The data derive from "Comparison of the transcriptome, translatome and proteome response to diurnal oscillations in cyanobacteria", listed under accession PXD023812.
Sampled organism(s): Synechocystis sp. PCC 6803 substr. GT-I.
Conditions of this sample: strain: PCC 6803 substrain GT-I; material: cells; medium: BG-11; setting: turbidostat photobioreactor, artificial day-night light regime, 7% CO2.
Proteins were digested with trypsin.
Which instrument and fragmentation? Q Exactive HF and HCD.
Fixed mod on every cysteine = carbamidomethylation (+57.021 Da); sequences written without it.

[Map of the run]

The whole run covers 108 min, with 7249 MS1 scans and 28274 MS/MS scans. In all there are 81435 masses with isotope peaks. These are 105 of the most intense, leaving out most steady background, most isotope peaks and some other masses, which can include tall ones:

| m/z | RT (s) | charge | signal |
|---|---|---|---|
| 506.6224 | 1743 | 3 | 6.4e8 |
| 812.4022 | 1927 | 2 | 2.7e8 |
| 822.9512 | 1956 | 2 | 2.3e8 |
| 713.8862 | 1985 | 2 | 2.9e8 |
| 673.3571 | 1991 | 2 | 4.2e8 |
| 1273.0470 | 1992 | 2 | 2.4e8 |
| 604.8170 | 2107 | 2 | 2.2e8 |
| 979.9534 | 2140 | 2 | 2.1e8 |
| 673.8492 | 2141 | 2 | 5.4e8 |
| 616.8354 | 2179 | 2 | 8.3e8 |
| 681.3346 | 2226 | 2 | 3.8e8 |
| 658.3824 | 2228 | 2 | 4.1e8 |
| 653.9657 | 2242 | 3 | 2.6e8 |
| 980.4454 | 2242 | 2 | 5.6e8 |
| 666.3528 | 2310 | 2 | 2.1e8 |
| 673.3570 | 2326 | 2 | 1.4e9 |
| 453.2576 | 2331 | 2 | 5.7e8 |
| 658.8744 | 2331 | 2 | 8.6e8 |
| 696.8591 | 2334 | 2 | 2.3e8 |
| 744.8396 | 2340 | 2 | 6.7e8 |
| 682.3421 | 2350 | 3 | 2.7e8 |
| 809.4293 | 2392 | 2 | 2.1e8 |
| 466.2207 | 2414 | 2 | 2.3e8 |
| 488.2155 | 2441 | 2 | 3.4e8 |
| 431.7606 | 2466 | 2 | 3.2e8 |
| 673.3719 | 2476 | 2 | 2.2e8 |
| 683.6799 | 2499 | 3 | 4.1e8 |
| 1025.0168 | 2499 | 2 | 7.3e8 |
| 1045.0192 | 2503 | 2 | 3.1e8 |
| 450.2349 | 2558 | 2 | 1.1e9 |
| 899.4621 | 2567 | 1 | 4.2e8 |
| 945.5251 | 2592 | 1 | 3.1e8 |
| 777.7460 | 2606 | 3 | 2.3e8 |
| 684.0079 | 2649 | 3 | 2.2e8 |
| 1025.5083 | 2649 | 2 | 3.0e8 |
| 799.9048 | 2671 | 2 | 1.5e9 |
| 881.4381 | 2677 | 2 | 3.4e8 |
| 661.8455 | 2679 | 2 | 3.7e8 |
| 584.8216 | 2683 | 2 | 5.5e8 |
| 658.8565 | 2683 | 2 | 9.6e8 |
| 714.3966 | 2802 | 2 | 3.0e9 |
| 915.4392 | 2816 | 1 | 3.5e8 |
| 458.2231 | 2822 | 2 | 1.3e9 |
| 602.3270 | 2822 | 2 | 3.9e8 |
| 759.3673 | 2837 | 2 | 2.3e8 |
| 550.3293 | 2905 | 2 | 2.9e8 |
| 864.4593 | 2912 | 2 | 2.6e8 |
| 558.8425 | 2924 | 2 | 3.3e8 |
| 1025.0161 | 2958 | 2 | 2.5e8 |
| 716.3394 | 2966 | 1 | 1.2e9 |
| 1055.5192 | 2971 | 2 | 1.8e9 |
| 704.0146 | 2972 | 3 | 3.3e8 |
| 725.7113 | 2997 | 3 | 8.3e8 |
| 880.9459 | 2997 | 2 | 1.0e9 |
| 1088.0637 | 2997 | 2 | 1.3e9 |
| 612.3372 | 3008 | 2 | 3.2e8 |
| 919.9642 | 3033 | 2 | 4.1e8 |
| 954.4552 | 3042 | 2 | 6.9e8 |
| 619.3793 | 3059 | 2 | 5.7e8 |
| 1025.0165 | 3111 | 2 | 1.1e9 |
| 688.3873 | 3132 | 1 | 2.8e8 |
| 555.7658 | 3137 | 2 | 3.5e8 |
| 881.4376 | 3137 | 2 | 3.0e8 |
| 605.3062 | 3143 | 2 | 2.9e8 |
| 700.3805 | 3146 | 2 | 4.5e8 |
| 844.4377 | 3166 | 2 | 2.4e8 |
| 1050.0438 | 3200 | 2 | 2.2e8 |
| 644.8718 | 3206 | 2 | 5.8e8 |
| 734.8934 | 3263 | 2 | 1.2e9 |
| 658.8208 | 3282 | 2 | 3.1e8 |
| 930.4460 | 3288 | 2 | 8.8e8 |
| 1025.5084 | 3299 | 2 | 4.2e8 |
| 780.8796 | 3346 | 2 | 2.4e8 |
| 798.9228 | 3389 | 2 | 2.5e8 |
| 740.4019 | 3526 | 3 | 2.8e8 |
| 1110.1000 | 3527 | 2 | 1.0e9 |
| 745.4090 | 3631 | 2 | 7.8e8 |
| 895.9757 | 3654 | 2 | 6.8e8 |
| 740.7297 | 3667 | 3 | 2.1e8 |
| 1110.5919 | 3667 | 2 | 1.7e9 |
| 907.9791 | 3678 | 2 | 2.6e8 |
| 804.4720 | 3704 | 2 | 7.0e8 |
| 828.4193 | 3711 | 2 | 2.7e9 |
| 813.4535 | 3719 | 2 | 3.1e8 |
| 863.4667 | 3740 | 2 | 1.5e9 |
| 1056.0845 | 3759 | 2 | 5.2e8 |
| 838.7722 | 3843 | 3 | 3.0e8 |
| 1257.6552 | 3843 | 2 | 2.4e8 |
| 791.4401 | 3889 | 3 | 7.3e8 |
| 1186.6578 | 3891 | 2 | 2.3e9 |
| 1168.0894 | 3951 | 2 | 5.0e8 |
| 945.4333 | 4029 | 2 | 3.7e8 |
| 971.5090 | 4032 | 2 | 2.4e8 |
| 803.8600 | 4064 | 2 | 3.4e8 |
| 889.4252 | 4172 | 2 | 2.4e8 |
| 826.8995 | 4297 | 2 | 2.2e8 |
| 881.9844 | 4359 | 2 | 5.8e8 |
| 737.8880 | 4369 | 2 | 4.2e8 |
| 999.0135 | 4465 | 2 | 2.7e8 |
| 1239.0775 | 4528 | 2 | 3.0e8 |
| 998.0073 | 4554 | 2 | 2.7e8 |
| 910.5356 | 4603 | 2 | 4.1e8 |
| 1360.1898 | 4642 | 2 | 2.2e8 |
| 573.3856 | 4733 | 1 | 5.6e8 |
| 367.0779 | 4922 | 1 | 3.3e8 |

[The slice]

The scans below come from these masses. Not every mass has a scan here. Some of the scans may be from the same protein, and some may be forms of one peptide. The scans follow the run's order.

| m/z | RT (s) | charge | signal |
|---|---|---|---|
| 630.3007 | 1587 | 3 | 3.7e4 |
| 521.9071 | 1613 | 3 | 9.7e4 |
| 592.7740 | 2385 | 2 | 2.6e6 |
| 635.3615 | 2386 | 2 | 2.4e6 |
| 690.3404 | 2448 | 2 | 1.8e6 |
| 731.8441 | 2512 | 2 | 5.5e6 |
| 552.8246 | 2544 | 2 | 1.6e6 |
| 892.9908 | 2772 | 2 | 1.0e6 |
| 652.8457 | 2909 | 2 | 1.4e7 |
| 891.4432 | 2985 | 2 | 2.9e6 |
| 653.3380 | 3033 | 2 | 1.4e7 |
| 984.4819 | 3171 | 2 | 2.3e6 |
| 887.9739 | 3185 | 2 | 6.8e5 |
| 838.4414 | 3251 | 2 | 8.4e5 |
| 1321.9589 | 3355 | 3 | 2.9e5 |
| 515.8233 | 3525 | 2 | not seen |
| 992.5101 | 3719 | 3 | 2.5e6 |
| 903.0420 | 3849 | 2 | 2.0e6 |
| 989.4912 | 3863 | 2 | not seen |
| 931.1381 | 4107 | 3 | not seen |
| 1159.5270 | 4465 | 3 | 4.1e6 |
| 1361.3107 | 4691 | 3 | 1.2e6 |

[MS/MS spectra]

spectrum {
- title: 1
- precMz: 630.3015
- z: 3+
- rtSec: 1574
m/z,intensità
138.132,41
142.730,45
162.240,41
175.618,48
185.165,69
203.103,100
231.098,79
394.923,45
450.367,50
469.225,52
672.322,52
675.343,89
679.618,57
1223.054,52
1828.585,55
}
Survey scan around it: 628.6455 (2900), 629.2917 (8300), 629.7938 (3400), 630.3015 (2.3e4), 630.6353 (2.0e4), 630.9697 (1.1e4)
Best candidate: TEIMAHSPM[Oxidation]VTTNSPTR (55%) / TEIM[Oxidation]AHSPMVTTNSPTR (5%) / something unlisted (40%)
From: Sll1072 protein (sll1072, P73280), if the peptide is right
Ions assigned (top candidate): y6 (675.343); y12(2+) (672.322); b2 (231.098); a2 (203.103)

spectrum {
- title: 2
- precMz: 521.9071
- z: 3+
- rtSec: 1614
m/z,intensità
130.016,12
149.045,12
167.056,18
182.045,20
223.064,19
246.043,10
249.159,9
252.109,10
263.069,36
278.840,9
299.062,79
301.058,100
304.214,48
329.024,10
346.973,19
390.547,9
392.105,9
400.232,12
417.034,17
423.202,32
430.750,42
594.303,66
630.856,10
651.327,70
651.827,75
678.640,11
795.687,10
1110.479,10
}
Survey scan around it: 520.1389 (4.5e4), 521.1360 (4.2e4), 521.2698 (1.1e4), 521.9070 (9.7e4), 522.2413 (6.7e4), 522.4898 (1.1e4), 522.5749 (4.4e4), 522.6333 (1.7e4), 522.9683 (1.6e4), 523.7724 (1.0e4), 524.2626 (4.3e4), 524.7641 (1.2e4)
Best candidate: DM[Oxidation]NPDDLRVETSR (90%)
From: Slr0765 protein (slr0765, Q55987)
Ions assigned: y7(2+) (430.750); y10(2+) (594.303); y11(2+) (651.327); b2 (263.069); y11(2+) isotope (651.827)

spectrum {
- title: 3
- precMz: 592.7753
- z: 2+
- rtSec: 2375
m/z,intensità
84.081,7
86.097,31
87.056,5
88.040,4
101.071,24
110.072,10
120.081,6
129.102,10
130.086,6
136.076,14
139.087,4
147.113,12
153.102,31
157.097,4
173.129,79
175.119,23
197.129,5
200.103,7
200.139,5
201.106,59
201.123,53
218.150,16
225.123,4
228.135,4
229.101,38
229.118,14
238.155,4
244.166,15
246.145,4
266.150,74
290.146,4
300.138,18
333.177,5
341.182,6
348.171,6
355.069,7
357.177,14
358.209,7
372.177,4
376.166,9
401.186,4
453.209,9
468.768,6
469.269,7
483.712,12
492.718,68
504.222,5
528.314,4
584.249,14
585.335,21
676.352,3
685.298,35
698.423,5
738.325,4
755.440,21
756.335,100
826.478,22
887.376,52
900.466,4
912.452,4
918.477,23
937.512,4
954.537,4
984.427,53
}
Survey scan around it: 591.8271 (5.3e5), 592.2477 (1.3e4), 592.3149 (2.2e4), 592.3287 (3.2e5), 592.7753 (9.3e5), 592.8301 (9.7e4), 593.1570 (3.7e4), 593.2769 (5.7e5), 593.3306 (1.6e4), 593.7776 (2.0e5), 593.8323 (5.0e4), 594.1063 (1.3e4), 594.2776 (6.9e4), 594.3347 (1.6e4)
Best candidate: SLPMATMYDR (99%)
From: Slr1753 protein (slr1753, P73032)
Ions assigned: y1 (175.119); y2 (290.146); y3 (453.209); y4 (584.249); y5 (685.298); y6 (756.335); y7 (887.376); y8 (984.427); y8(2+) (492.718); b2 (201.123); y6-H2O (738.325); y8-H2O(2+) (483.712); a2 (173.129); internal-PM-CO (201.106); internal-PM (229.101); internal-PMA (300.138); internal-PMAT (401.186); imm. L/I (86.097); imm. D (88.040); imm. Y (136.076)
Another precursor seems to contribute: DLQAGLGGINPK (2+, m/z 591.83): y1 (147.113); b2 (229.118); y2 (244.166); b3 (357.177); y3 (358.209); y5 (528.314); y6 (585.335); y7 (698.423); y8 (755.440); y9 (826.478); y10 (954.537)

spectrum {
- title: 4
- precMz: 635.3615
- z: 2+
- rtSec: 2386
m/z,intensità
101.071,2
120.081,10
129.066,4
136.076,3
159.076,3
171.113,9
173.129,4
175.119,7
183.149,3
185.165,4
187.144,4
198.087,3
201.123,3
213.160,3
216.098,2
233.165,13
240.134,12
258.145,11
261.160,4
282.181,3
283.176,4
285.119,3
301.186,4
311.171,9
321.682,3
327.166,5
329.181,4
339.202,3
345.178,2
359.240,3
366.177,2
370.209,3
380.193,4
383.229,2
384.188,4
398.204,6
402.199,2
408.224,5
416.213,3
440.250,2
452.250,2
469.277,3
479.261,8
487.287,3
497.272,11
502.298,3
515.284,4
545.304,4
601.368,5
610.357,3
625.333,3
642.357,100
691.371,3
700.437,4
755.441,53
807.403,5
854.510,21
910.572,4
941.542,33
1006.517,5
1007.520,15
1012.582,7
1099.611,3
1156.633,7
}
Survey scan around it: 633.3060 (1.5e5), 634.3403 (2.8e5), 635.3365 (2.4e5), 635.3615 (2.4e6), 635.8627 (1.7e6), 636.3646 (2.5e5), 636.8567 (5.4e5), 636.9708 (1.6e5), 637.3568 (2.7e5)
Best candidate: LGSASVLPGEIAR (99%)
From: Lipid II isoglutaminyl synthase (glutamine-hydrolyzing) subunit MurT (murT, P74303)
Ions assigned: y1 (175.119); y3 (359.240); y5 (545.304); y6 (642.357); y6(2+) (321.682); y7 (755.441); y8 (854.510); y9 (941.542); y10 (1012.582); y11 (1099.611); y12 (1156.633); b2 (171.113); b3 (258.145); b4 (329.181); b5 (416.213); b6 (515.284); y6-NH3 (625.333); b3-H2O (240.134); b4-H2O (311.171); b5-H2O (398.204); b6-H2O (497.272); b7-H2O (610.357); a4 (301.186); a6 (487.287); internal-SA (159.076); internal-VL-CO (185.165); internal-GSA-H2O (198.087); internal-VL (213.160); internal-GSA (216.098); internal-SASV (345.178)

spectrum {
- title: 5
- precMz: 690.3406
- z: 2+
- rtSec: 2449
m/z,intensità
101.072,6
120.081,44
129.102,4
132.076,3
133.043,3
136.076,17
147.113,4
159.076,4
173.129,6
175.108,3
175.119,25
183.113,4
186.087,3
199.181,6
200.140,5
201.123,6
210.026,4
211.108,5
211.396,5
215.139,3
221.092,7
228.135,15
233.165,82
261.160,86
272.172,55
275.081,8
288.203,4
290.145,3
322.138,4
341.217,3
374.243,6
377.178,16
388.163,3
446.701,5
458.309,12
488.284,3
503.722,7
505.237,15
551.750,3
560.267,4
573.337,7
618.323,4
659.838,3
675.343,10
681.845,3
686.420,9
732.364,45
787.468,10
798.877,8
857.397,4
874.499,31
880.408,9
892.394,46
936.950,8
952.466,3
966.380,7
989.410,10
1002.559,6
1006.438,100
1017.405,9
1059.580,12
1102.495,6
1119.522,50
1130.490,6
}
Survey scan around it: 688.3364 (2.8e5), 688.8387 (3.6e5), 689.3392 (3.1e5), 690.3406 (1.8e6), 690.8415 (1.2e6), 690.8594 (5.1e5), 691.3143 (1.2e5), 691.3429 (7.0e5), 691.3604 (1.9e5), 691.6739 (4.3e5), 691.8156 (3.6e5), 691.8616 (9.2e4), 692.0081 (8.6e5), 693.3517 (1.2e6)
Best candidate: FLINCGGLQSDR (99%)
From: Sll1495 protein (sll1495, P74590)
Ions assigned: y1 (175.119); y2 (290.145); y3 (377.178); y4 (505.237); y5 (618.323); y6 (675.343); y7 (732.364); y8 (892.394); y8(2+) (446.701); y9 (1006.438); y9(2+) (503.722); y10 (1119.522); y10(2+) (560.267); b2 (261.160); b3 (374.243); b4 (488.284); y9-NH3 (989.410); y10-NH3 (1102.495); y10-NH3(2+) (551.750); a2 (233.165); internal-IN-CO (200.140); internal-IN (228.135); internal-NC (275.081); internal-LIN (341.217); internal-INC (388.163); imm. Q (101.072); imm. F (120.081); imm. C(cam) (133.043)
Another precursor seems to contribute: YGTGQSTLDGIIR (2+, m/z 690.86): b2 (221.092); y2 (288.203); b3 (322.138); y4 (458.309); y5 (573.337); y6 (686.420); y7 (787.468); y8 (874.499); y9 (1002.559); y10 (1059.580)

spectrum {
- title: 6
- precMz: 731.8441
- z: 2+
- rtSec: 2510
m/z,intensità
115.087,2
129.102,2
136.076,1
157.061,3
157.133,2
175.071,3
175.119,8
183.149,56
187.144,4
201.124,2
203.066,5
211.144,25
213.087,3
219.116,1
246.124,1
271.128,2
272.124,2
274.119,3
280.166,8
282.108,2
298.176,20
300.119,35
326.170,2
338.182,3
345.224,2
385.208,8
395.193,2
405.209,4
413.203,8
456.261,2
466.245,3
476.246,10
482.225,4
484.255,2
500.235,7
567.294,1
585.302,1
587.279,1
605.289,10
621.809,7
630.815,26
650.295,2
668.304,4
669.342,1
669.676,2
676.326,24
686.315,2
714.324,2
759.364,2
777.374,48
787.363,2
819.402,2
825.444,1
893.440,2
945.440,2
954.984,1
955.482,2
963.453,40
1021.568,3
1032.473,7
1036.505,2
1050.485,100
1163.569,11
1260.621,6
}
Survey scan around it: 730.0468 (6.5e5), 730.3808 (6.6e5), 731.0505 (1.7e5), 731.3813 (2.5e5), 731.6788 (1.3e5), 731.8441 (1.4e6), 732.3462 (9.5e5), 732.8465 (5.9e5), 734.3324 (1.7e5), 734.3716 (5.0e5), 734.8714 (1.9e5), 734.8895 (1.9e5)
Best candidate: SDPISWTAEATER (99%)
From: Protochlorophillide reductase 57 kD subunit (bchB, P73480)
Ions assigned: y1 (175.119); y3 (405.209); y4 (476.246); y5 (605.289); y6 (676.326); y7 (777.374); y8 (963.453); y9 (1050.485); y10 (1163.569); y11 (1260.621); y11(2+) (630.815); b2 (203.066); b3 (300.119); b4 (413.203); b5 (500.235); b6 (686.315); b7 (787.363); y5-H2O (587.279); y7-H2O (759.364); y8-H2O (945.440); y9-H2O (1032.473); y11-H2O(2+) (621.809); b3-H2O (282.108); b4-H2O (395.193); b6-H2O (668.304); a2 (175.071); a3 (272.124); a4 (385.208); internal-PI-CO (183.149); internal-IS (201.124); internal-PI (211.144); internal-DP (213.087); internal-SW-CO (246.124); internal-SW (274.119); internal-PIS-H2O (280.166); internal-PIS (298.176); internal-DPI (326.170); internal-PISW (484.255); internal-PISWT (585.302)

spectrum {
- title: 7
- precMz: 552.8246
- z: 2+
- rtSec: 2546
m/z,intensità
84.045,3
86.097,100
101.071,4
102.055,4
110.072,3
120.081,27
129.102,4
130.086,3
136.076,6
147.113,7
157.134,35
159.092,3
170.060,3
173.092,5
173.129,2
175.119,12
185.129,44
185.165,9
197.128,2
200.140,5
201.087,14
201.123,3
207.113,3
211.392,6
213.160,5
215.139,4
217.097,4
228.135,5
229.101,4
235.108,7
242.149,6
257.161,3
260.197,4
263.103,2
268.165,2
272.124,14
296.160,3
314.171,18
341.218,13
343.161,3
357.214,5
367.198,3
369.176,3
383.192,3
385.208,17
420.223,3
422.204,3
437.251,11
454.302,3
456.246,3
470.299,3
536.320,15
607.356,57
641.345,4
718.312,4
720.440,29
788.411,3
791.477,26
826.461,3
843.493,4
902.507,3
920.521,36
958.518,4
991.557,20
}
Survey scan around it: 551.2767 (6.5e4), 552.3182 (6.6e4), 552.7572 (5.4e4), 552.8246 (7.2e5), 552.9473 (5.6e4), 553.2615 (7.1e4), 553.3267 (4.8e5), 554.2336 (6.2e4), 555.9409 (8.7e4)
Best candidate: IAEAIAVYVR (99%)
From: Uroporphyrinogen decarboxylase (hemE, P54224)
Ions assigned: y1 (175.119); y3 (437.251); y4 (536.320); y5 (607.356); y6 (720.440); y7 (791.477); y8 (920.521); y9 (991.557); b2 (185.129); b3 (314.171); b4 (385.208); y2-NH3 (257.161); y3-NH3 (420.223); y8-H2O (902.507); b3-H2O (296.160); b4-H2O (367.198); a2 (157.134); a4 (357.214); internal-AE-CO (173.092); internal-AE (201.087); internal-AEA (272.124); imm. E-H2O (84.045); imm. L/I (86.097); imm. E (102.055); imm. Y (136.076)

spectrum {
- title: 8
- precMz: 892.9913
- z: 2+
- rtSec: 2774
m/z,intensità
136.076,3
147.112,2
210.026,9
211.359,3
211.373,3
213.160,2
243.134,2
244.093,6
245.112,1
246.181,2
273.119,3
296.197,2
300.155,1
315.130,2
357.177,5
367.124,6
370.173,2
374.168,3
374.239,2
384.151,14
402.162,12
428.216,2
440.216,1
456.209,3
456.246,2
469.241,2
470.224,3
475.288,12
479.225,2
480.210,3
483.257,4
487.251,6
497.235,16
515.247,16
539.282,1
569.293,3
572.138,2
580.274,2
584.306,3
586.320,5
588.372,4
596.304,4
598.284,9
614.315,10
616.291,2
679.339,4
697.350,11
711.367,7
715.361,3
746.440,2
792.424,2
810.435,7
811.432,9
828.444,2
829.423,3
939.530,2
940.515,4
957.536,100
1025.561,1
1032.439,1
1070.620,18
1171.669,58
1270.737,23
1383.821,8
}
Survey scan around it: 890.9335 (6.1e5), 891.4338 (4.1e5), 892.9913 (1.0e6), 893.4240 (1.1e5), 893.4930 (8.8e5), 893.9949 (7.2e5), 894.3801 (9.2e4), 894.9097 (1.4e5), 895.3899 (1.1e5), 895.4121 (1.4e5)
Best candidate: SAGGELVTIPNSAITQVK (99%)
From: Slr0765 protein (slr0765, Q55987)
Ions assigned: y1 (147.112); y2 (246.181); y3 (374.239); y4 (475.288); y5 (588.372); y7 (746.440); y9 (957.536); y10 (1070.620); y11 (1171.669); y12 (1270.737); y13 (1383.821); b4 (273.119); b5 (402.162); b6 (515.247); b7 (614.315); b8 (715.361); b9 (828.444); y9-H2O (939.530); y9-NH3 (940.515); b5-H2O (384.151); b6-H2O (497.235); b7-H2O (596.304); b8-H2O (697.350); b9-H2O (810.435); a5 (374.168); a6 (487.251); a7 (586.320); internal-LV (213.160); internal-EL (243.134); internal-GGE (244.093); internal-GEL (300.155); internal-AGGE (315.130); internal-GGEL (357.177); internal-PNSA (370.173); internal-PNSAI (483.257); internal-PNSAIT (584.306)

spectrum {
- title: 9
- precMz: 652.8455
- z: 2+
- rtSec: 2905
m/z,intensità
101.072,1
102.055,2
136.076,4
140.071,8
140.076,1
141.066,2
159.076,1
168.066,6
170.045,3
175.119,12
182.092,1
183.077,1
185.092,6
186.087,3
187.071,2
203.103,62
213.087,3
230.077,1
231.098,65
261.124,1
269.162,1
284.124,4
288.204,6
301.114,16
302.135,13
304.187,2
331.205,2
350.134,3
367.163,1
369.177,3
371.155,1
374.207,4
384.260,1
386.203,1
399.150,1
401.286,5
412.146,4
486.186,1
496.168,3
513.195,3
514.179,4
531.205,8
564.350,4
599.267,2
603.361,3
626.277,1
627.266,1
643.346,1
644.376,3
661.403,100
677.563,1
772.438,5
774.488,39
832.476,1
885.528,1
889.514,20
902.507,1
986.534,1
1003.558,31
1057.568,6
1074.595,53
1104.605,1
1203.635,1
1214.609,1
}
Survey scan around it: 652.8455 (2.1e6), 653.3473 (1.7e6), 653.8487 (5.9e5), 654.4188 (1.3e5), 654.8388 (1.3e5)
Best candidate: TEANDLPYLLR (99%)
From: Uroporphyrinogen decarboxylase (hemE, P54224)
Ions assigned: y1 (175.119); y2 (288.204); y3 (401.286); y4 (564.350); y5 (661.403); y5(2+) (331.205); y6 (774.488); y7 (889.514); y8 (1003.558); y9 (1074.595); y10 (1203.635); b2 (231.098); b3 (302.135); b5 (531.205); y3-NH3 (384.260); y5-NH3 (644.376); y8-NH3 (986.534); y9-NH3 (1057.568); b2-H2O (213.087); b3-H2O (284.124); b4-NH3 (399.150); b5-H2O (513.195); b5-NH3 (514.179); b6-H2O (626.277); b6-NH3 (627.266); a2 (203.103); internal-AN (186.087); internal-ND (230.077); internal-PY (261.124); internal-AND (301.114); internal-LPY (374.207); imm. E (102.055); imm. Y (136.076)

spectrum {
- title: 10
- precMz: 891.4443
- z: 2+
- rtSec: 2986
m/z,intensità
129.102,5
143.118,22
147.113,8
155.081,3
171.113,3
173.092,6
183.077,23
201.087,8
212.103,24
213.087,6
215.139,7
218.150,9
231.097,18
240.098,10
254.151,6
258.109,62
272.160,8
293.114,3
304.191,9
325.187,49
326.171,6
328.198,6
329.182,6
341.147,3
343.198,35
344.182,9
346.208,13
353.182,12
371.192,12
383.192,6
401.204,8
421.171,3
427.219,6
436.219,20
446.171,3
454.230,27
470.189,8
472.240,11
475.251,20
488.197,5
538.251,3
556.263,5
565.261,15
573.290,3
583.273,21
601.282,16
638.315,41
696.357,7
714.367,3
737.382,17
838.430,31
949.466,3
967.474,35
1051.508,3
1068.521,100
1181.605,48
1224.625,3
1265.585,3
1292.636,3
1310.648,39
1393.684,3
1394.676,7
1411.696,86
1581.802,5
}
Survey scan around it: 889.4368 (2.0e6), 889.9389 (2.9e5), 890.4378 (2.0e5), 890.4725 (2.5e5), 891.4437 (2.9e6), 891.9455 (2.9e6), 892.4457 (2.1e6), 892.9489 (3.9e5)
Best candidate: EAGITEITETVYEQAK (99%)
From: Protochlorophillide reductase 57 kD subunit (bchB, P73480)
Ions assigned: y1 (147.113); y2 (218.150); y3 (346.208); y4 (475.251); y5 (638.315); y6 (737.382); y7 (838.430); y8 (967.474); y9 (1068.521); y10 (1181.605); y11 (1310.648); y12 (1411.696); y14 (1581.802); b2 (201.087); b3 (258.109); b4 (371.192); b5 (472.240); b6 (601.282); b7 (714.367); y1-H2O (129.102); y3-H2O (328.198); y3-NH3 (329.182); y8-H2O (949.466); y11-H2O (1292.636); y12-H2O (1393.684); y12-NH3 (1394.676); b2-H2O (183.077); b3-H2O (240.098); b4-H2O (353.182); b5-H2O (454.230); b6-H2O (583.273); b7-H2O (696.357); a2 (173.092); a4 (343.198); a6 (573.290); internal-GI-CO (143.118); internal-GI (171.113); internal-TE-H2O (213.087); internal-IT (215.139); internal-TE (231.097); internal-GIT-H2O (254.151); internal-GIT (272.160); internal-YE (293.114); internal-ITE-H2O (326.171); internal-ITE (344.182); internal-GITE (401.204); internal-YEQ (421.171)

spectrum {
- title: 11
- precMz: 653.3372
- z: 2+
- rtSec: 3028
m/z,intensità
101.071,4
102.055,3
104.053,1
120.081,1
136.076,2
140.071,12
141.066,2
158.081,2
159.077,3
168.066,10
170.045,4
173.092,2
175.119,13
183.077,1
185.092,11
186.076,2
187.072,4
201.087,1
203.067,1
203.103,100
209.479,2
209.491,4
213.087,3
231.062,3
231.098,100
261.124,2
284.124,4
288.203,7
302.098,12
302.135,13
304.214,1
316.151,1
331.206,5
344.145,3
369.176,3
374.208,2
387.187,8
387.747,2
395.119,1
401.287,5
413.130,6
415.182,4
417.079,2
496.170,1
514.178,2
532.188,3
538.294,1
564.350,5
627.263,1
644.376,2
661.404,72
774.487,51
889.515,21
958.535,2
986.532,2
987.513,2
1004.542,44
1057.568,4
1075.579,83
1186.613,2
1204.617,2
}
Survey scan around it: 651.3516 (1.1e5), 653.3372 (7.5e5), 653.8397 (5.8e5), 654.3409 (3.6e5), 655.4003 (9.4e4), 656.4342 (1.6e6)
Relative to scan 9, the neutral mass is about 0.98 Da heavier. The peaks in common include scan 9's y1, y2, y3, y4, y5, y5(2+), y6 and y7. Shifted by that mass: that scan's b5 to 532.188, y8 to 1004.542, y9 to 1075.579, y10 to 1204.617.
Best candidate: TEAN[Deamidated]DLPYLLR (99%)
From: Uroporphyrinogen decarboxylase (hemE, P54224)
Ions assigned: y1 (175.119); y2 (288.203); y3 (401.287); y4 (564.350); y5 (661.404); y5(2+) (331.206); y6 (774.487); y6(2+) (387.747); y7 (889.515); y8 (1004.542); y9 (1075.579); y9(2+) (538.294); y10 (1204.617); b2 (231.098); b3 (302.135); b5 (532.188); y5-NH3 (644.376); y8-H2O (986.532); y8-NH3 (987.513); y9-H2O (1057.568); y10-H2O (1186.613); b2-H2O (213.087); b3-H2O (284.124); b5-H2O (514.178); b6-H2O (627.263); a2 (203.103); internal-AN[Deamidated]-CO (159.077); internal-EA-CO (173.092); internal-EA-H2O (183.077); internal-AN[Deamidated] (187.072); internal-EA (201.087); internal-N[Deamidated]D-CO (203.067); internal-N[Deamidated]D (231.062); internal-PY (261.124); internal-AN[Deamidated]D (302.098); internal-N[Deamidated]DL (344.145); internal-LPY (374.208); internal-AN[Deamidated]DL (415.182); imm. E (102.055); imm. Y (136.076)

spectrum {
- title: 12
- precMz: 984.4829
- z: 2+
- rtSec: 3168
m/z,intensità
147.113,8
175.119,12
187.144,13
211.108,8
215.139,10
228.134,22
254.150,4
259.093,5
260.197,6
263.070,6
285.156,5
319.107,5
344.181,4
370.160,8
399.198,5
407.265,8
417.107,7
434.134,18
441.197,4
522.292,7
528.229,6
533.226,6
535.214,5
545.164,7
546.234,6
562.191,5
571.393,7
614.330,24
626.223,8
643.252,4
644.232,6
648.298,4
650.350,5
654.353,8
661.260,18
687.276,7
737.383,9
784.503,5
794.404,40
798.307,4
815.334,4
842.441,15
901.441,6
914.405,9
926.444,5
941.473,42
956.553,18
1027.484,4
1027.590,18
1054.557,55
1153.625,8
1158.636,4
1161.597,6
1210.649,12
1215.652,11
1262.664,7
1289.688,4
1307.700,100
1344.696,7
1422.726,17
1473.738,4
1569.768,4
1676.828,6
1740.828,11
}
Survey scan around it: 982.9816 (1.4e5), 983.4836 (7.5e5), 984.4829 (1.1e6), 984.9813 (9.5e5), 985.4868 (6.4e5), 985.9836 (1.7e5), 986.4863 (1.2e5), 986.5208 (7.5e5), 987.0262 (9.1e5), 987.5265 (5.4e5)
Best candidate: VQGNM[Oxidation]DPGVLFGSQDFIK (99%)
From: Uroporphyrinogen decarboxylase (hemE, P54224)
Ions assigned: y1 (147.113); y2 (260.197); y3 (407.265); y4 (522.292); y5 (650.350); y6 (737.383); y7 (794.404); y8 (941.473); y9 (1054.557); y10 (1153.625); y11 (1210.649); y12 (1307.700); y12(2+) (654.353); y13 (1422.726); y14 (1569.768); y16 (1740.828); b2 (228.134); b3 (285.156); b4 (399.198); b5 (546.234); b6 (661.260); b8 (815.334); b9 (914.405); b10 (1027.484); y12-H2O (1289.688); y16-CH4SO (1676.828); b2-NH3 (211.108); b5-H2O (528.229); b6-H2O (643.252); b6-NH3 (644.232); b8-NH3 (798.307); internal-PGV (254.150); internal-M[Oxidation]D (263.070); internal-GNM[Oxidation] (319.107); internal-GNM[Oxidation]D (434.134)

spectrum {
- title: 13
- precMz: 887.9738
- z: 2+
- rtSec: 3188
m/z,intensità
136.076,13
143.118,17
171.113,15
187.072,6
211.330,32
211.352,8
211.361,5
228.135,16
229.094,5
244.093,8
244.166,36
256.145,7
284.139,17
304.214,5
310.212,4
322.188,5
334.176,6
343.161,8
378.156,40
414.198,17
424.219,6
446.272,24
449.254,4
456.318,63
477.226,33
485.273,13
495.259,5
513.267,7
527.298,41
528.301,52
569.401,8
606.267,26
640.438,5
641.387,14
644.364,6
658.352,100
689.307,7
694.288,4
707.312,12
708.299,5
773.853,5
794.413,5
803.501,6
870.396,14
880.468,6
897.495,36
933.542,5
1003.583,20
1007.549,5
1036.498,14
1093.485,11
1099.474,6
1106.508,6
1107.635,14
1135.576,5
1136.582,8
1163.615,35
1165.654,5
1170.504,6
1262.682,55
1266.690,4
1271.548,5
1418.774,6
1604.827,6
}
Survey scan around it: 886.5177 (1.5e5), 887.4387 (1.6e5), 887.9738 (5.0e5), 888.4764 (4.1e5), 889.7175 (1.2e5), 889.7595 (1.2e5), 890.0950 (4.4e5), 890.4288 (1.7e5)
Best candidate: AVGEGVVCAEYALPLVK (99%)
From: Ribosomal RNA small subunit methyltransferase G (rsmG, Q55787)
Ions assigned: y4 (456.318); y5 (569.401); y6 (640.438); y7 (803.501); y9 (1003.583); y10 (1163.615); y11 (1262.682); y13 (1418.774); y15 (1604.827); b2 (171.113); b3 (228.135); b5 (414.198); b6 (513.267); y15-NH3(2+) (794.413); b6-H2O (495.259); a2 (143.118); a6 (485.273); internal-GEG (244.093); internal-PLV (310.212); internal-VGEG (343.161); imm. Y (136.076)

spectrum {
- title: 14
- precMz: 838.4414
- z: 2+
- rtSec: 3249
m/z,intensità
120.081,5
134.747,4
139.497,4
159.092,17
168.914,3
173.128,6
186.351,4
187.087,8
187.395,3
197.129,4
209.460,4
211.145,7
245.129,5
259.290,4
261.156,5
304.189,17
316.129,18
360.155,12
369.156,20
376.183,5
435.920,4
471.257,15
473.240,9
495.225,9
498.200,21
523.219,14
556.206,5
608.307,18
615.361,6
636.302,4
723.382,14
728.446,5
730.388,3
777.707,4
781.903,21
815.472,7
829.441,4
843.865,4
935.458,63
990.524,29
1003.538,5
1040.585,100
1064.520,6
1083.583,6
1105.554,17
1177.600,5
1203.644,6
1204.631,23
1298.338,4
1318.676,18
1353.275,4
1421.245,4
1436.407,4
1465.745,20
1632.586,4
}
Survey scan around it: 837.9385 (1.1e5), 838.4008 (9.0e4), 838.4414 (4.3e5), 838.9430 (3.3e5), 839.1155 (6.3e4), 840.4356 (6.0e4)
Best candidate: LPFDYPQSLAQQLR (99%)
From: Sll1233 protein (sll1233, P74011)
Ions assigned: y5 (615.361); y6 (728.446); y7 (815.472); y9 (1040.585); y10 (1203.644); y11 (1318.676); y12 (1465.745); y13(2+) (781.903); b2 (211.145); b4 (473.240); b5 (636.302); a5 (608.307); p-H2O(2+) (829.441); internal-PFD (360.155); internal-PFDY (523.219); imm. F (120.081)

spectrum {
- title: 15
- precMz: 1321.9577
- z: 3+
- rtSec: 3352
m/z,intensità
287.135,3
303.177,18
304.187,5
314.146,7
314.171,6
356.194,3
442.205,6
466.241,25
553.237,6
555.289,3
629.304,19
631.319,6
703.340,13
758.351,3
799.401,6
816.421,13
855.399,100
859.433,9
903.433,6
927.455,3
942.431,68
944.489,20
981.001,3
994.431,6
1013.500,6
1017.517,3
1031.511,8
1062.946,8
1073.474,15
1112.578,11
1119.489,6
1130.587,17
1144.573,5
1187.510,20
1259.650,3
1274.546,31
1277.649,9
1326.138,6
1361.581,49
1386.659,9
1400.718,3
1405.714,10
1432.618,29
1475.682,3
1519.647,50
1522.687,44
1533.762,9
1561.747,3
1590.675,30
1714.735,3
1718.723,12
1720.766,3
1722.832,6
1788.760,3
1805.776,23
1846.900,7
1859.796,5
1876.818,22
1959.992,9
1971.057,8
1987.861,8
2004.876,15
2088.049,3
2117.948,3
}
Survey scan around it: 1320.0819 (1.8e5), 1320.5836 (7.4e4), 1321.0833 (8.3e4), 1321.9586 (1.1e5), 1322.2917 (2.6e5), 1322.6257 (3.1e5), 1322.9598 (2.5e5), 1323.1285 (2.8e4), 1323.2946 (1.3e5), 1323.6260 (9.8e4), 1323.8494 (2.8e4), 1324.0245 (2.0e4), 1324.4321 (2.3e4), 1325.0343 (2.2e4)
Best candidate: LAEFGGQLQSVFQQGQQIQASQASASSNMSPEYYQR (99%)
From: Slr1869 protein (slr1869, P73621)
Ions assigned: y2 (303.177); y3 (466.241); y4 (629.304); y5 (758.351); y6 (855.399); y7 (942.431); y8 (1073.474); y9 (1187.510); y10 (1274.546); y11 (1361.581); y12 (1432.618); y13 (1519.647); y14 (1590.675); y15 (1718.723); y16 (1805.776); y17 (1876.818); y18 (2004.876); y19 (2117.948); b3 (314.171); b7 (703.340); b8 (816.421); b9 (944.489); b10 (1031.511); b11 (1130.587); b12 (1277.649); b13 (1405.714); b14 (1533.762); b17 (1846.900); b18 (1959.992); b19 (2088.049); y16-NH3 (1788.760); y17-NH3 (1859.796); y18-NH3 (1987.861); y18-NH3(2+) (994.431); b8-NH3 (799.401); b9-NH3 (927.455); b10-H2O (1013.500); b11-H2O (1112.578); b12-H2O (1259.650); internal-QAS (287.135); internal-QQG (314.146); internal-GGQL (356.194); internal-QQGQ (442.205)

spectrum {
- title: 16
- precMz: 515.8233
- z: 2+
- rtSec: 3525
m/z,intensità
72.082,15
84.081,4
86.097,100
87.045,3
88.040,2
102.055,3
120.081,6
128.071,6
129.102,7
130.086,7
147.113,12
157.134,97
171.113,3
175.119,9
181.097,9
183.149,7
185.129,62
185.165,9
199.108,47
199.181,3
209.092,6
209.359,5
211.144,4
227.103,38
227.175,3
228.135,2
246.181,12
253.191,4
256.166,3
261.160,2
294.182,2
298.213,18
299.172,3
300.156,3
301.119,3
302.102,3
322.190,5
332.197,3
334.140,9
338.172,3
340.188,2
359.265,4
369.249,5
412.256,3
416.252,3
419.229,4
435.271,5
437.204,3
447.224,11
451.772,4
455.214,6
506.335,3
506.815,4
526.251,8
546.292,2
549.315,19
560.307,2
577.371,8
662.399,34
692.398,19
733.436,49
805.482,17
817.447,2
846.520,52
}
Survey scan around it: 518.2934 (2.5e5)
Best candidate: AILALNLFR (99%)
From: Lipid II isoglutaminyl synthase (glutamine-hydrolyzing) subunit MurT (murT, P74303)
Ions assigned: y1 (175.119); y2 (322.190); y3 (435.271); y4 (549.315); y5 (662.399); y6 (733.436); y7 (846.520); b2 (185.129); b3 (298.213); b4 (369.249); a2 (157.134); p-H2O(2+) (506.815); internal-IL-CO (199.181); internal-IL (227.175); internal-LN (228.135); internal-LF (261.160); internal-ALN (299.172); internal-LALN (412.256); imm. L/I (86.097); imm. F (120.081)

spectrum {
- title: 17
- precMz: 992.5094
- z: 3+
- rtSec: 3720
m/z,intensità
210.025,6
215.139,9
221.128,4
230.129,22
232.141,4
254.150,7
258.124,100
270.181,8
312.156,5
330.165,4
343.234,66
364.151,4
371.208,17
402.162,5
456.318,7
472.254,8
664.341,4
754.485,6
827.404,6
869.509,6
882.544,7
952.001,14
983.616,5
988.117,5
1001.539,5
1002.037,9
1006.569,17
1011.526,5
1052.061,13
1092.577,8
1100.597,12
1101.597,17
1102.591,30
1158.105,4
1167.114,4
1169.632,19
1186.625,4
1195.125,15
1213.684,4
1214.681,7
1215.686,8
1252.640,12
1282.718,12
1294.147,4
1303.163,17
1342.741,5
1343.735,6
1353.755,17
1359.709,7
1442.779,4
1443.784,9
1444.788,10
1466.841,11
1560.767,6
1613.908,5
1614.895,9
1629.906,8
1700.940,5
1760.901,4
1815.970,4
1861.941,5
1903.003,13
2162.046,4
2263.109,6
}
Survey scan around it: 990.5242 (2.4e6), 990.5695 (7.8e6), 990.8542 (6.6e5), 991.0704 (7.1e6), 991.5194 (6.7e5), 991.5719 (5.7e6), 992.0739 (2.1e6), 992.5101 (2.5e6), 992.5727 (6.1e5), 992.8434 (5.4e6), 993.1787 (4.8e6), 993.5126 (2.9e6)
Best candidate: AWLTDGQTTVSDAYLALYHDQGLIPVK (99%)
From: 4-hydroxythreonine-4-phosphate dehydrogenase (pdxA, Q55982)
Ions assigned: y3 (343.234); y4 (456.318); y7 (754.485); y8 (869.509); y9 (1006.569); y10 (1169.632); y11 (1282.718); y12 (1353.755); y13 (1466.841); y14 (1629.906); y15 (1700.940); y16 (1815.970); y17 (1903.003); y17(2+) (952.001); y18(2+) (1001.539); y19(2+) (1052.061); y20(2+) (1102.591); y22(2+) (1195.125); y23(2+) (1252.640); y24(2+) (1303.163); y25(2+) (1359.709); b2 (258.124); b3 (371.208); b4 (472.254); y21-NH3(2+) (1158.105); y24-H2O(2+) (1294.147); a2 (230.129); internal-LT (215.139); internal-LTD-H2O (312.156); internal-LTD (330.165); internal-TDGQ (402.162); y18(2+) isotope (1002.037)

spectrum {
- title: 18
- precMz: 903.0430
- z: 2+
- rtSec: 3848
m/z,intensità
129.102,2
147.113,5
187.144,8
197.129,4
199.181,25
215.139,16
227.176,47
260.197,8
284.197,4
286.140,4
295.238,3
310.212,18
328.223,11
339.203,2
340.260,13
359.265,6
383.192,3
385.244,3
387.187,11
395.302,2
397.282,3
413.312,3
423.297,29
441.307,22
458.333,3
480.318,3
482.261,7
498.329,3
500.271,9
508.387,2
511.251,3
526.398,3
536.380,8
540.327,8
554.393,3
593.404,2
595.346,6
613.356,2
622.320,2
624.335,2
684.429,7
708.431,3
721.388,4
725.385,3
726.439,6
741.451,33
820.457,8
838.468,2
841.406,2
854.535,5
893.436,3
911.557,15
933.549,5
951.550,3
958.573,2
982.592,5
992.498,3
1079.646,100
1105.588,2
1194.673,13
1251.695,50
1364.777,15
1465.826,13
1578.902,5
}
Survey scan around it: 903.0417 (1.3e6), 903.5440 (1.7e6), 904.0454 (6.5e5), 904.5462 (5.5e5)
Best candidate: LILTLGDPAGIGPEVVLK (99%)
From: 4-hydroxythreonine-4-phosphate dehydrogenase (pdxA, Q55982)
Ions assigned: y1 (147.113); y2 (260.197); y3 (359.265); y4 (458.333); y6 (684.429); y7 (741.451); y8 (854.535); y9 (911.557); y10 (982.592); y11 (1079.646); y11(2+) (540.327); y12 (1194.673); y13 (1251.695); y14 (1364.777); y15 (1465.826); y16 (1578.902); b2 (227.176); b3 (340.260); b4 (441.307); b5 (554.393); b7 (726.439); b10 (951.550); y1-H2O (129.102); b4-H2O (423.297); b5-H2O (536.380); b6-H2O (593.404); b7-H2O (708.431); b10-H2O (933.549); a2 (199.181); a4 (413.312); a5 (526.398); internal-LT-CO (187.144); internal-LT-H2O (197.129); internal-LT (215.139); internal-LGD (286.140); internal-ILT-H2O (310.212); internal-ILT (328.223); internal-PAGI (339.203); internal-LGDP (383.192); internal-LTLG (385.244); internal-TLGD (387.187)

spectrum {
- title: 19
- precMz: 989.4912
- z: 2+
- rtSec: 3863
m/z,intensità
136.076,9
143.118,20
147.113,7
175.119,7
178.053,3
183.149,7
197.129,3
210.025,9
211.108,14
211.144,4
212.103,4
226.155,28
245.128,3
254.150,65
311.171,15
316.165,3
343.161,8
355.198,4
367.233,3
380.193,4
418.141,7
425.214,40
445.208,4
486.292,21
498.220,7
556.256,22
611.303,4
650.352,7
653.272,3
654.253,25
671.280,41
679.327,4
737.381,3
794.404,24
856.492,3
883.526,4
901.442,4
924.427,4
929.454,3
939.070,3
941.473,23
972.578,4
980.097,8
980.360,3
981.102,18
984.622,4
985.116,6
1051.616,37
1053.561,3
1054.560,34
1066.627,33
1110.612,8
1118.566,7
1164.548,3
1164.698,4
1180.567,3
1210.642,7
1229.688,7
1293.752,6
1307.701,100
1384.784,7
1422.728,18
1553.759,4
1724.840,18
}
Compared with scan 12, this peptide measures about 10.02 Da heavier. Recurring here: that scan's y5, y6, y7, y8, y9, y11, y12 and y13. Moved by the same mass: scan 12's b5 to 556.256, b6 to 671.280, b9 to 924.427.
Best candidate: [Delta:H(2)C(2)]-VQGNMDPGVLFGSQDFIK (90%)
From: Uroporphyrinogen decarboxylase (hemE, P54224)
Ions assigned: y1 (147.113); y5 (650.352); y6 (737.381); y7 (794.404); y8 (941.473); y9 (1054.560); y11 (1210.642); y12 (1307.701); y13 (1422.728); y14 (1553.759); y16 (1724.840); b2 (254.150); b3 (311.171); b4 (425.214); b5 (556.256); b6 (671.280); b9 (924.427); b6-H2O (653.272); b6-NH3 (654.253); a2 (226.155); internal-PGVL (367.233); internal-GNMD (418.141)

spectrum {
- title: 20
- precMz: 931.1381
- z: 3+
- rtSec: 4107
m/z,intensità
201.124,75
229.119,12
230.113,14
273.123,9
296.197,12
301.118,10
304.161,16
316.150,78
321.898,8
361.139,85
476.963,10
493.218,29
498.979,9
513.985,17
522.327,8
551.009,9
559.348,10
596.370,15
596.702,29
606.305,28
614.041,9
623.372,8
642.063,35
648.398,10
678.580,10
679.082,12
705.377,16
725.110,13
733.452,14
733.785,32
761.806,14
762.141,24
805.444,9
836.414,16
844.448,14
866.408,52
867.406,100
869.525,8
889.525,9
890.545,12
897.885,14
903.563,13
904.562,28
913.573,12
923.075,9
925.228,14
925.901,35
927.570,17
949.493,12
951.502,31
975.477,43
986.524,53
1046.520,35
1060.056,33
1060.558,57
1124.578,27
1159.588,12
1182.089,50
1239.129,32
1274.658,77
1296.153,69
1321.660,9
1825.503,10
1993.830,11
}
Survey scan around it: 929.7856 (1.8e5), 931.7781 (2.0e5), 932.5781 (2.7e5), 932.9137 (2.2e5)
Best candidate: SLDLDEFANVGLDKPIDLMVLSACR (99%)
From: Slr1753 protein (slr1753, P73032)
Ions assigned: y4 (493.218); y5 (606.305); y6 (705.377); y7 (836.414); y8 (949.493); y11 (1274.658); y15(2+) (844.448); y18(2+) (986.524); y19(2+) (1060.056); y20(2+) (1124.578); y21(2+) (1182.089); y23(2+) (1296.153); b2 (201.124); b3 (316.150); y9-H2O (1046.520); y10-H2O (1159.588); y19(2+) isotope (1060.558)

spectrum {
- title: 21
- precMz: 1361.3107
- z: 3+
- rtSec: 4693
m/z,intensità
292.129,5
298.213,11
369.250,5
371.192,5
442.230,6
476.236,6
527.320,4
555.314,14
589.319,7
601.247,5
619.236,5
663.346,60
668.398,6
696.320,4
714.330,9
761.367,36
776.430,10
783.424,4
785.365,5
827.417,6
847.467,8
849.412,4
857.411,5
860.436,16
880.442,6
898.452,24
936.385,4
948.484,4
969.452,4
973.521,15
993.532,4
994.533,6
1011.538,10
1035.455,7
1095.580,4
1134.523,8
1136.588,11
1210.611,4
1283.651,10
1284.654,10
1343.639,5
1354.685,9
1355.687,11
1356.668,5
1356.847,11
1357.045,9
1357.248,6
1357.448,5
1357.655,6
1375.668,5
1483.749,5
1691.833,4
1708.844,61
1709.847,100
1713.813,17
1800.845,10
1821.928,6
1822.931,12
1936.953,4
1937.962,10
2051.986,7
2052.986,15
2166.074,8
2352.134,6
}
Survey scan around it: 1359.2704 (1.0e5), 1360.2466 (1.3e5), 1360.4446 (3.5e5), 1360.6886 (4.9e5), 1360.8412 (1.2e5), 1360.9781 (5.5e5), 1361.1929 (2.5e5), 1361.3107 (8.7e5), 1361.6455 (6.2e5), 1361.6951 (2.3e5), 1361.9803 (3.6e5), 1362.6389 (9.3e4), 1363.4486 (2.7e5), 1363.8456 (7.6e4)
Best candidate: YQIDCGAQVVQLFDSWAGQLSPQDYDTFALPYQQK as its M+2 isotope (90%)
From: Uroporphyrinogen decarboxylase (hemE, P54224)
Ions assigned: y5 (663.346); y6 (776.430); y7 (847.467); y8 (994.533); y9 (1095.580); y10 (1210.611); y14 (1713.813); y14(2+) (857.411); y15 (1800.845); b2 (292.129); b8 (936.385); b9 (1035.455); b10 (1134.523); b12 (1375.668); y30-H2O(2+) (1691.833); b12-H2O (1357.655); internal-PQDYD (619.236)

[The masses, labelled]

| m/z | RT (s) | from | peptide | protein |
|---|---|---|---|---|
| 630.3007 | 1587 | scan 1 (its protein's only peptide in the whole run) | TEIMAHSPM[Oxidation]VTTNSPTR (uncertain) | Sll1072 protein (P73280), if the peptide is right (rests on one peptide) |
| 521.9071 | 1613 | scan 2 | DM[Oxidation]NPDDLRVETSR | Slr0765 protein (Q55987) |
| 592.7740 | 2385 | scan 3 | SLPMATMYDR | Slr1753 protein (P73032) |
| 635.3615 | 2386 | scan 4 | LGSASVLPGEIAR | murT |
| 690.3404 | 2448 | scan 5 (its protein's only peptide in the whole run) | FLINCGGLQSDR | Sll1495 protein (P74590) (rests on one peptide) |
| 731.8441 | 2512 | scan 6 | SDPISWTAEATER | bchB |
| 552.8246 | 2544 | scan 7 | IAEAIAVYVR | hemE |
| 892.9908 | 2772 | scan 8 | SAGGELVTIPNSAITQVK | Slr0765 protein (Q55987) |
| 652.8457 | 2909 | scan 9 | TEANDLPYLLR | hemE |
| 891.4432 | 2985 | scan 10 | EAGITEITETVYEQAK | bchB |
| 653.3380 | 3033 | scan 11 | TEAN[Deamidated]DLPYLLR | hemE |
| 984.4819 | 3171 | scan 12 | VQGNM[Oxidation]DPGVLFGSQDFIK | hemE |
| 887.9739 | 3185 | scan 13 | AVGEGVVCAEYALPLVK | rsmG |
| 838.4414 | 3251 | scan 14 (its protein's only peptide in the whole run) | LPFDYPQSLAQQLR | Sll1233 protein (P74011) (rests on one peptide) |
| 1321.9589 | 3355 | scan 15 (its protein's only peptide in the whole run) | LAEFGGQLQSVFQQGQQIQASQASASSNMSPEYYQR | Slr1869 protein (P73621) (rests on one peptide) |
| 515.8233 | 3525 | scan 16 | AILALNLFR | murT |
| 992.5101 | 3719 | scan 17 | AWLTDGQTTVSDAYLALYHDQGLIPVK | pdxA |
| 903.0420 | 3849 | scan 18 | LILTLGDPAGIGPEVVLK | pdxA |
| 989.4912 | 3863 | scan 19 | [Delta:H(2)C(2)]-VQGNMDPGVLFGSQDFIK | hemE |
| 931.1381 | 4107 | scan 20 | SLDLDEFANVGLDKPIDLMVLSACR | Slr1753 protein (P73032) |
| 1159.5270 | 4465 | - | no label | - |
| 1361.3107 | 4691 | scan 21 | YQIDCGAQVVQLFDSWAGQLSPQDYDTFALPYQQK as its M+2 isotope | hemE |

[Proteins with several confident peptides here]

- Scans 2 and 8: 2 peptides of Slr0765 protein (slr0765, Q55987). These scans cover residues 116-128 and 472-489 of its 617 residues.
- Scans 3 and 20: 2 peptides of Slr1753 protein (slr1753, P73032). These scans cover residues 1485-1494 and 1607-1631 of its 1749 residues.
- Scans 4 and 16: 2 peptides of Lipid II isoglutaminyl synthase (glutamine-hydrolyzing) subunit MurT (murT, P74303). These scans cover residues 31-43 and 140-148 of its 459 residues.
- Scans 6 and 10: 2 peptides of Protochlorophillide reductase 57 kD subunit (bchB, P73480). These scans cover residues 30-42 and 64-79 of its 83 residues.
- Scans 7, 9, 11, 12, 19 and 21: 4 peptides of Uroporphyrinogen decarboxylase (hemE, P54224). These scans cover residues 2-12, 186-230 and 287-304 of its 350 residues.
- Scans 17 and 18: 2 peptides of 4-hydroxythreonine-4-phosphate dehydrogenase (pdxA, Q55982). These scans cover residues 9-26 and 263-289 of its 349 residues.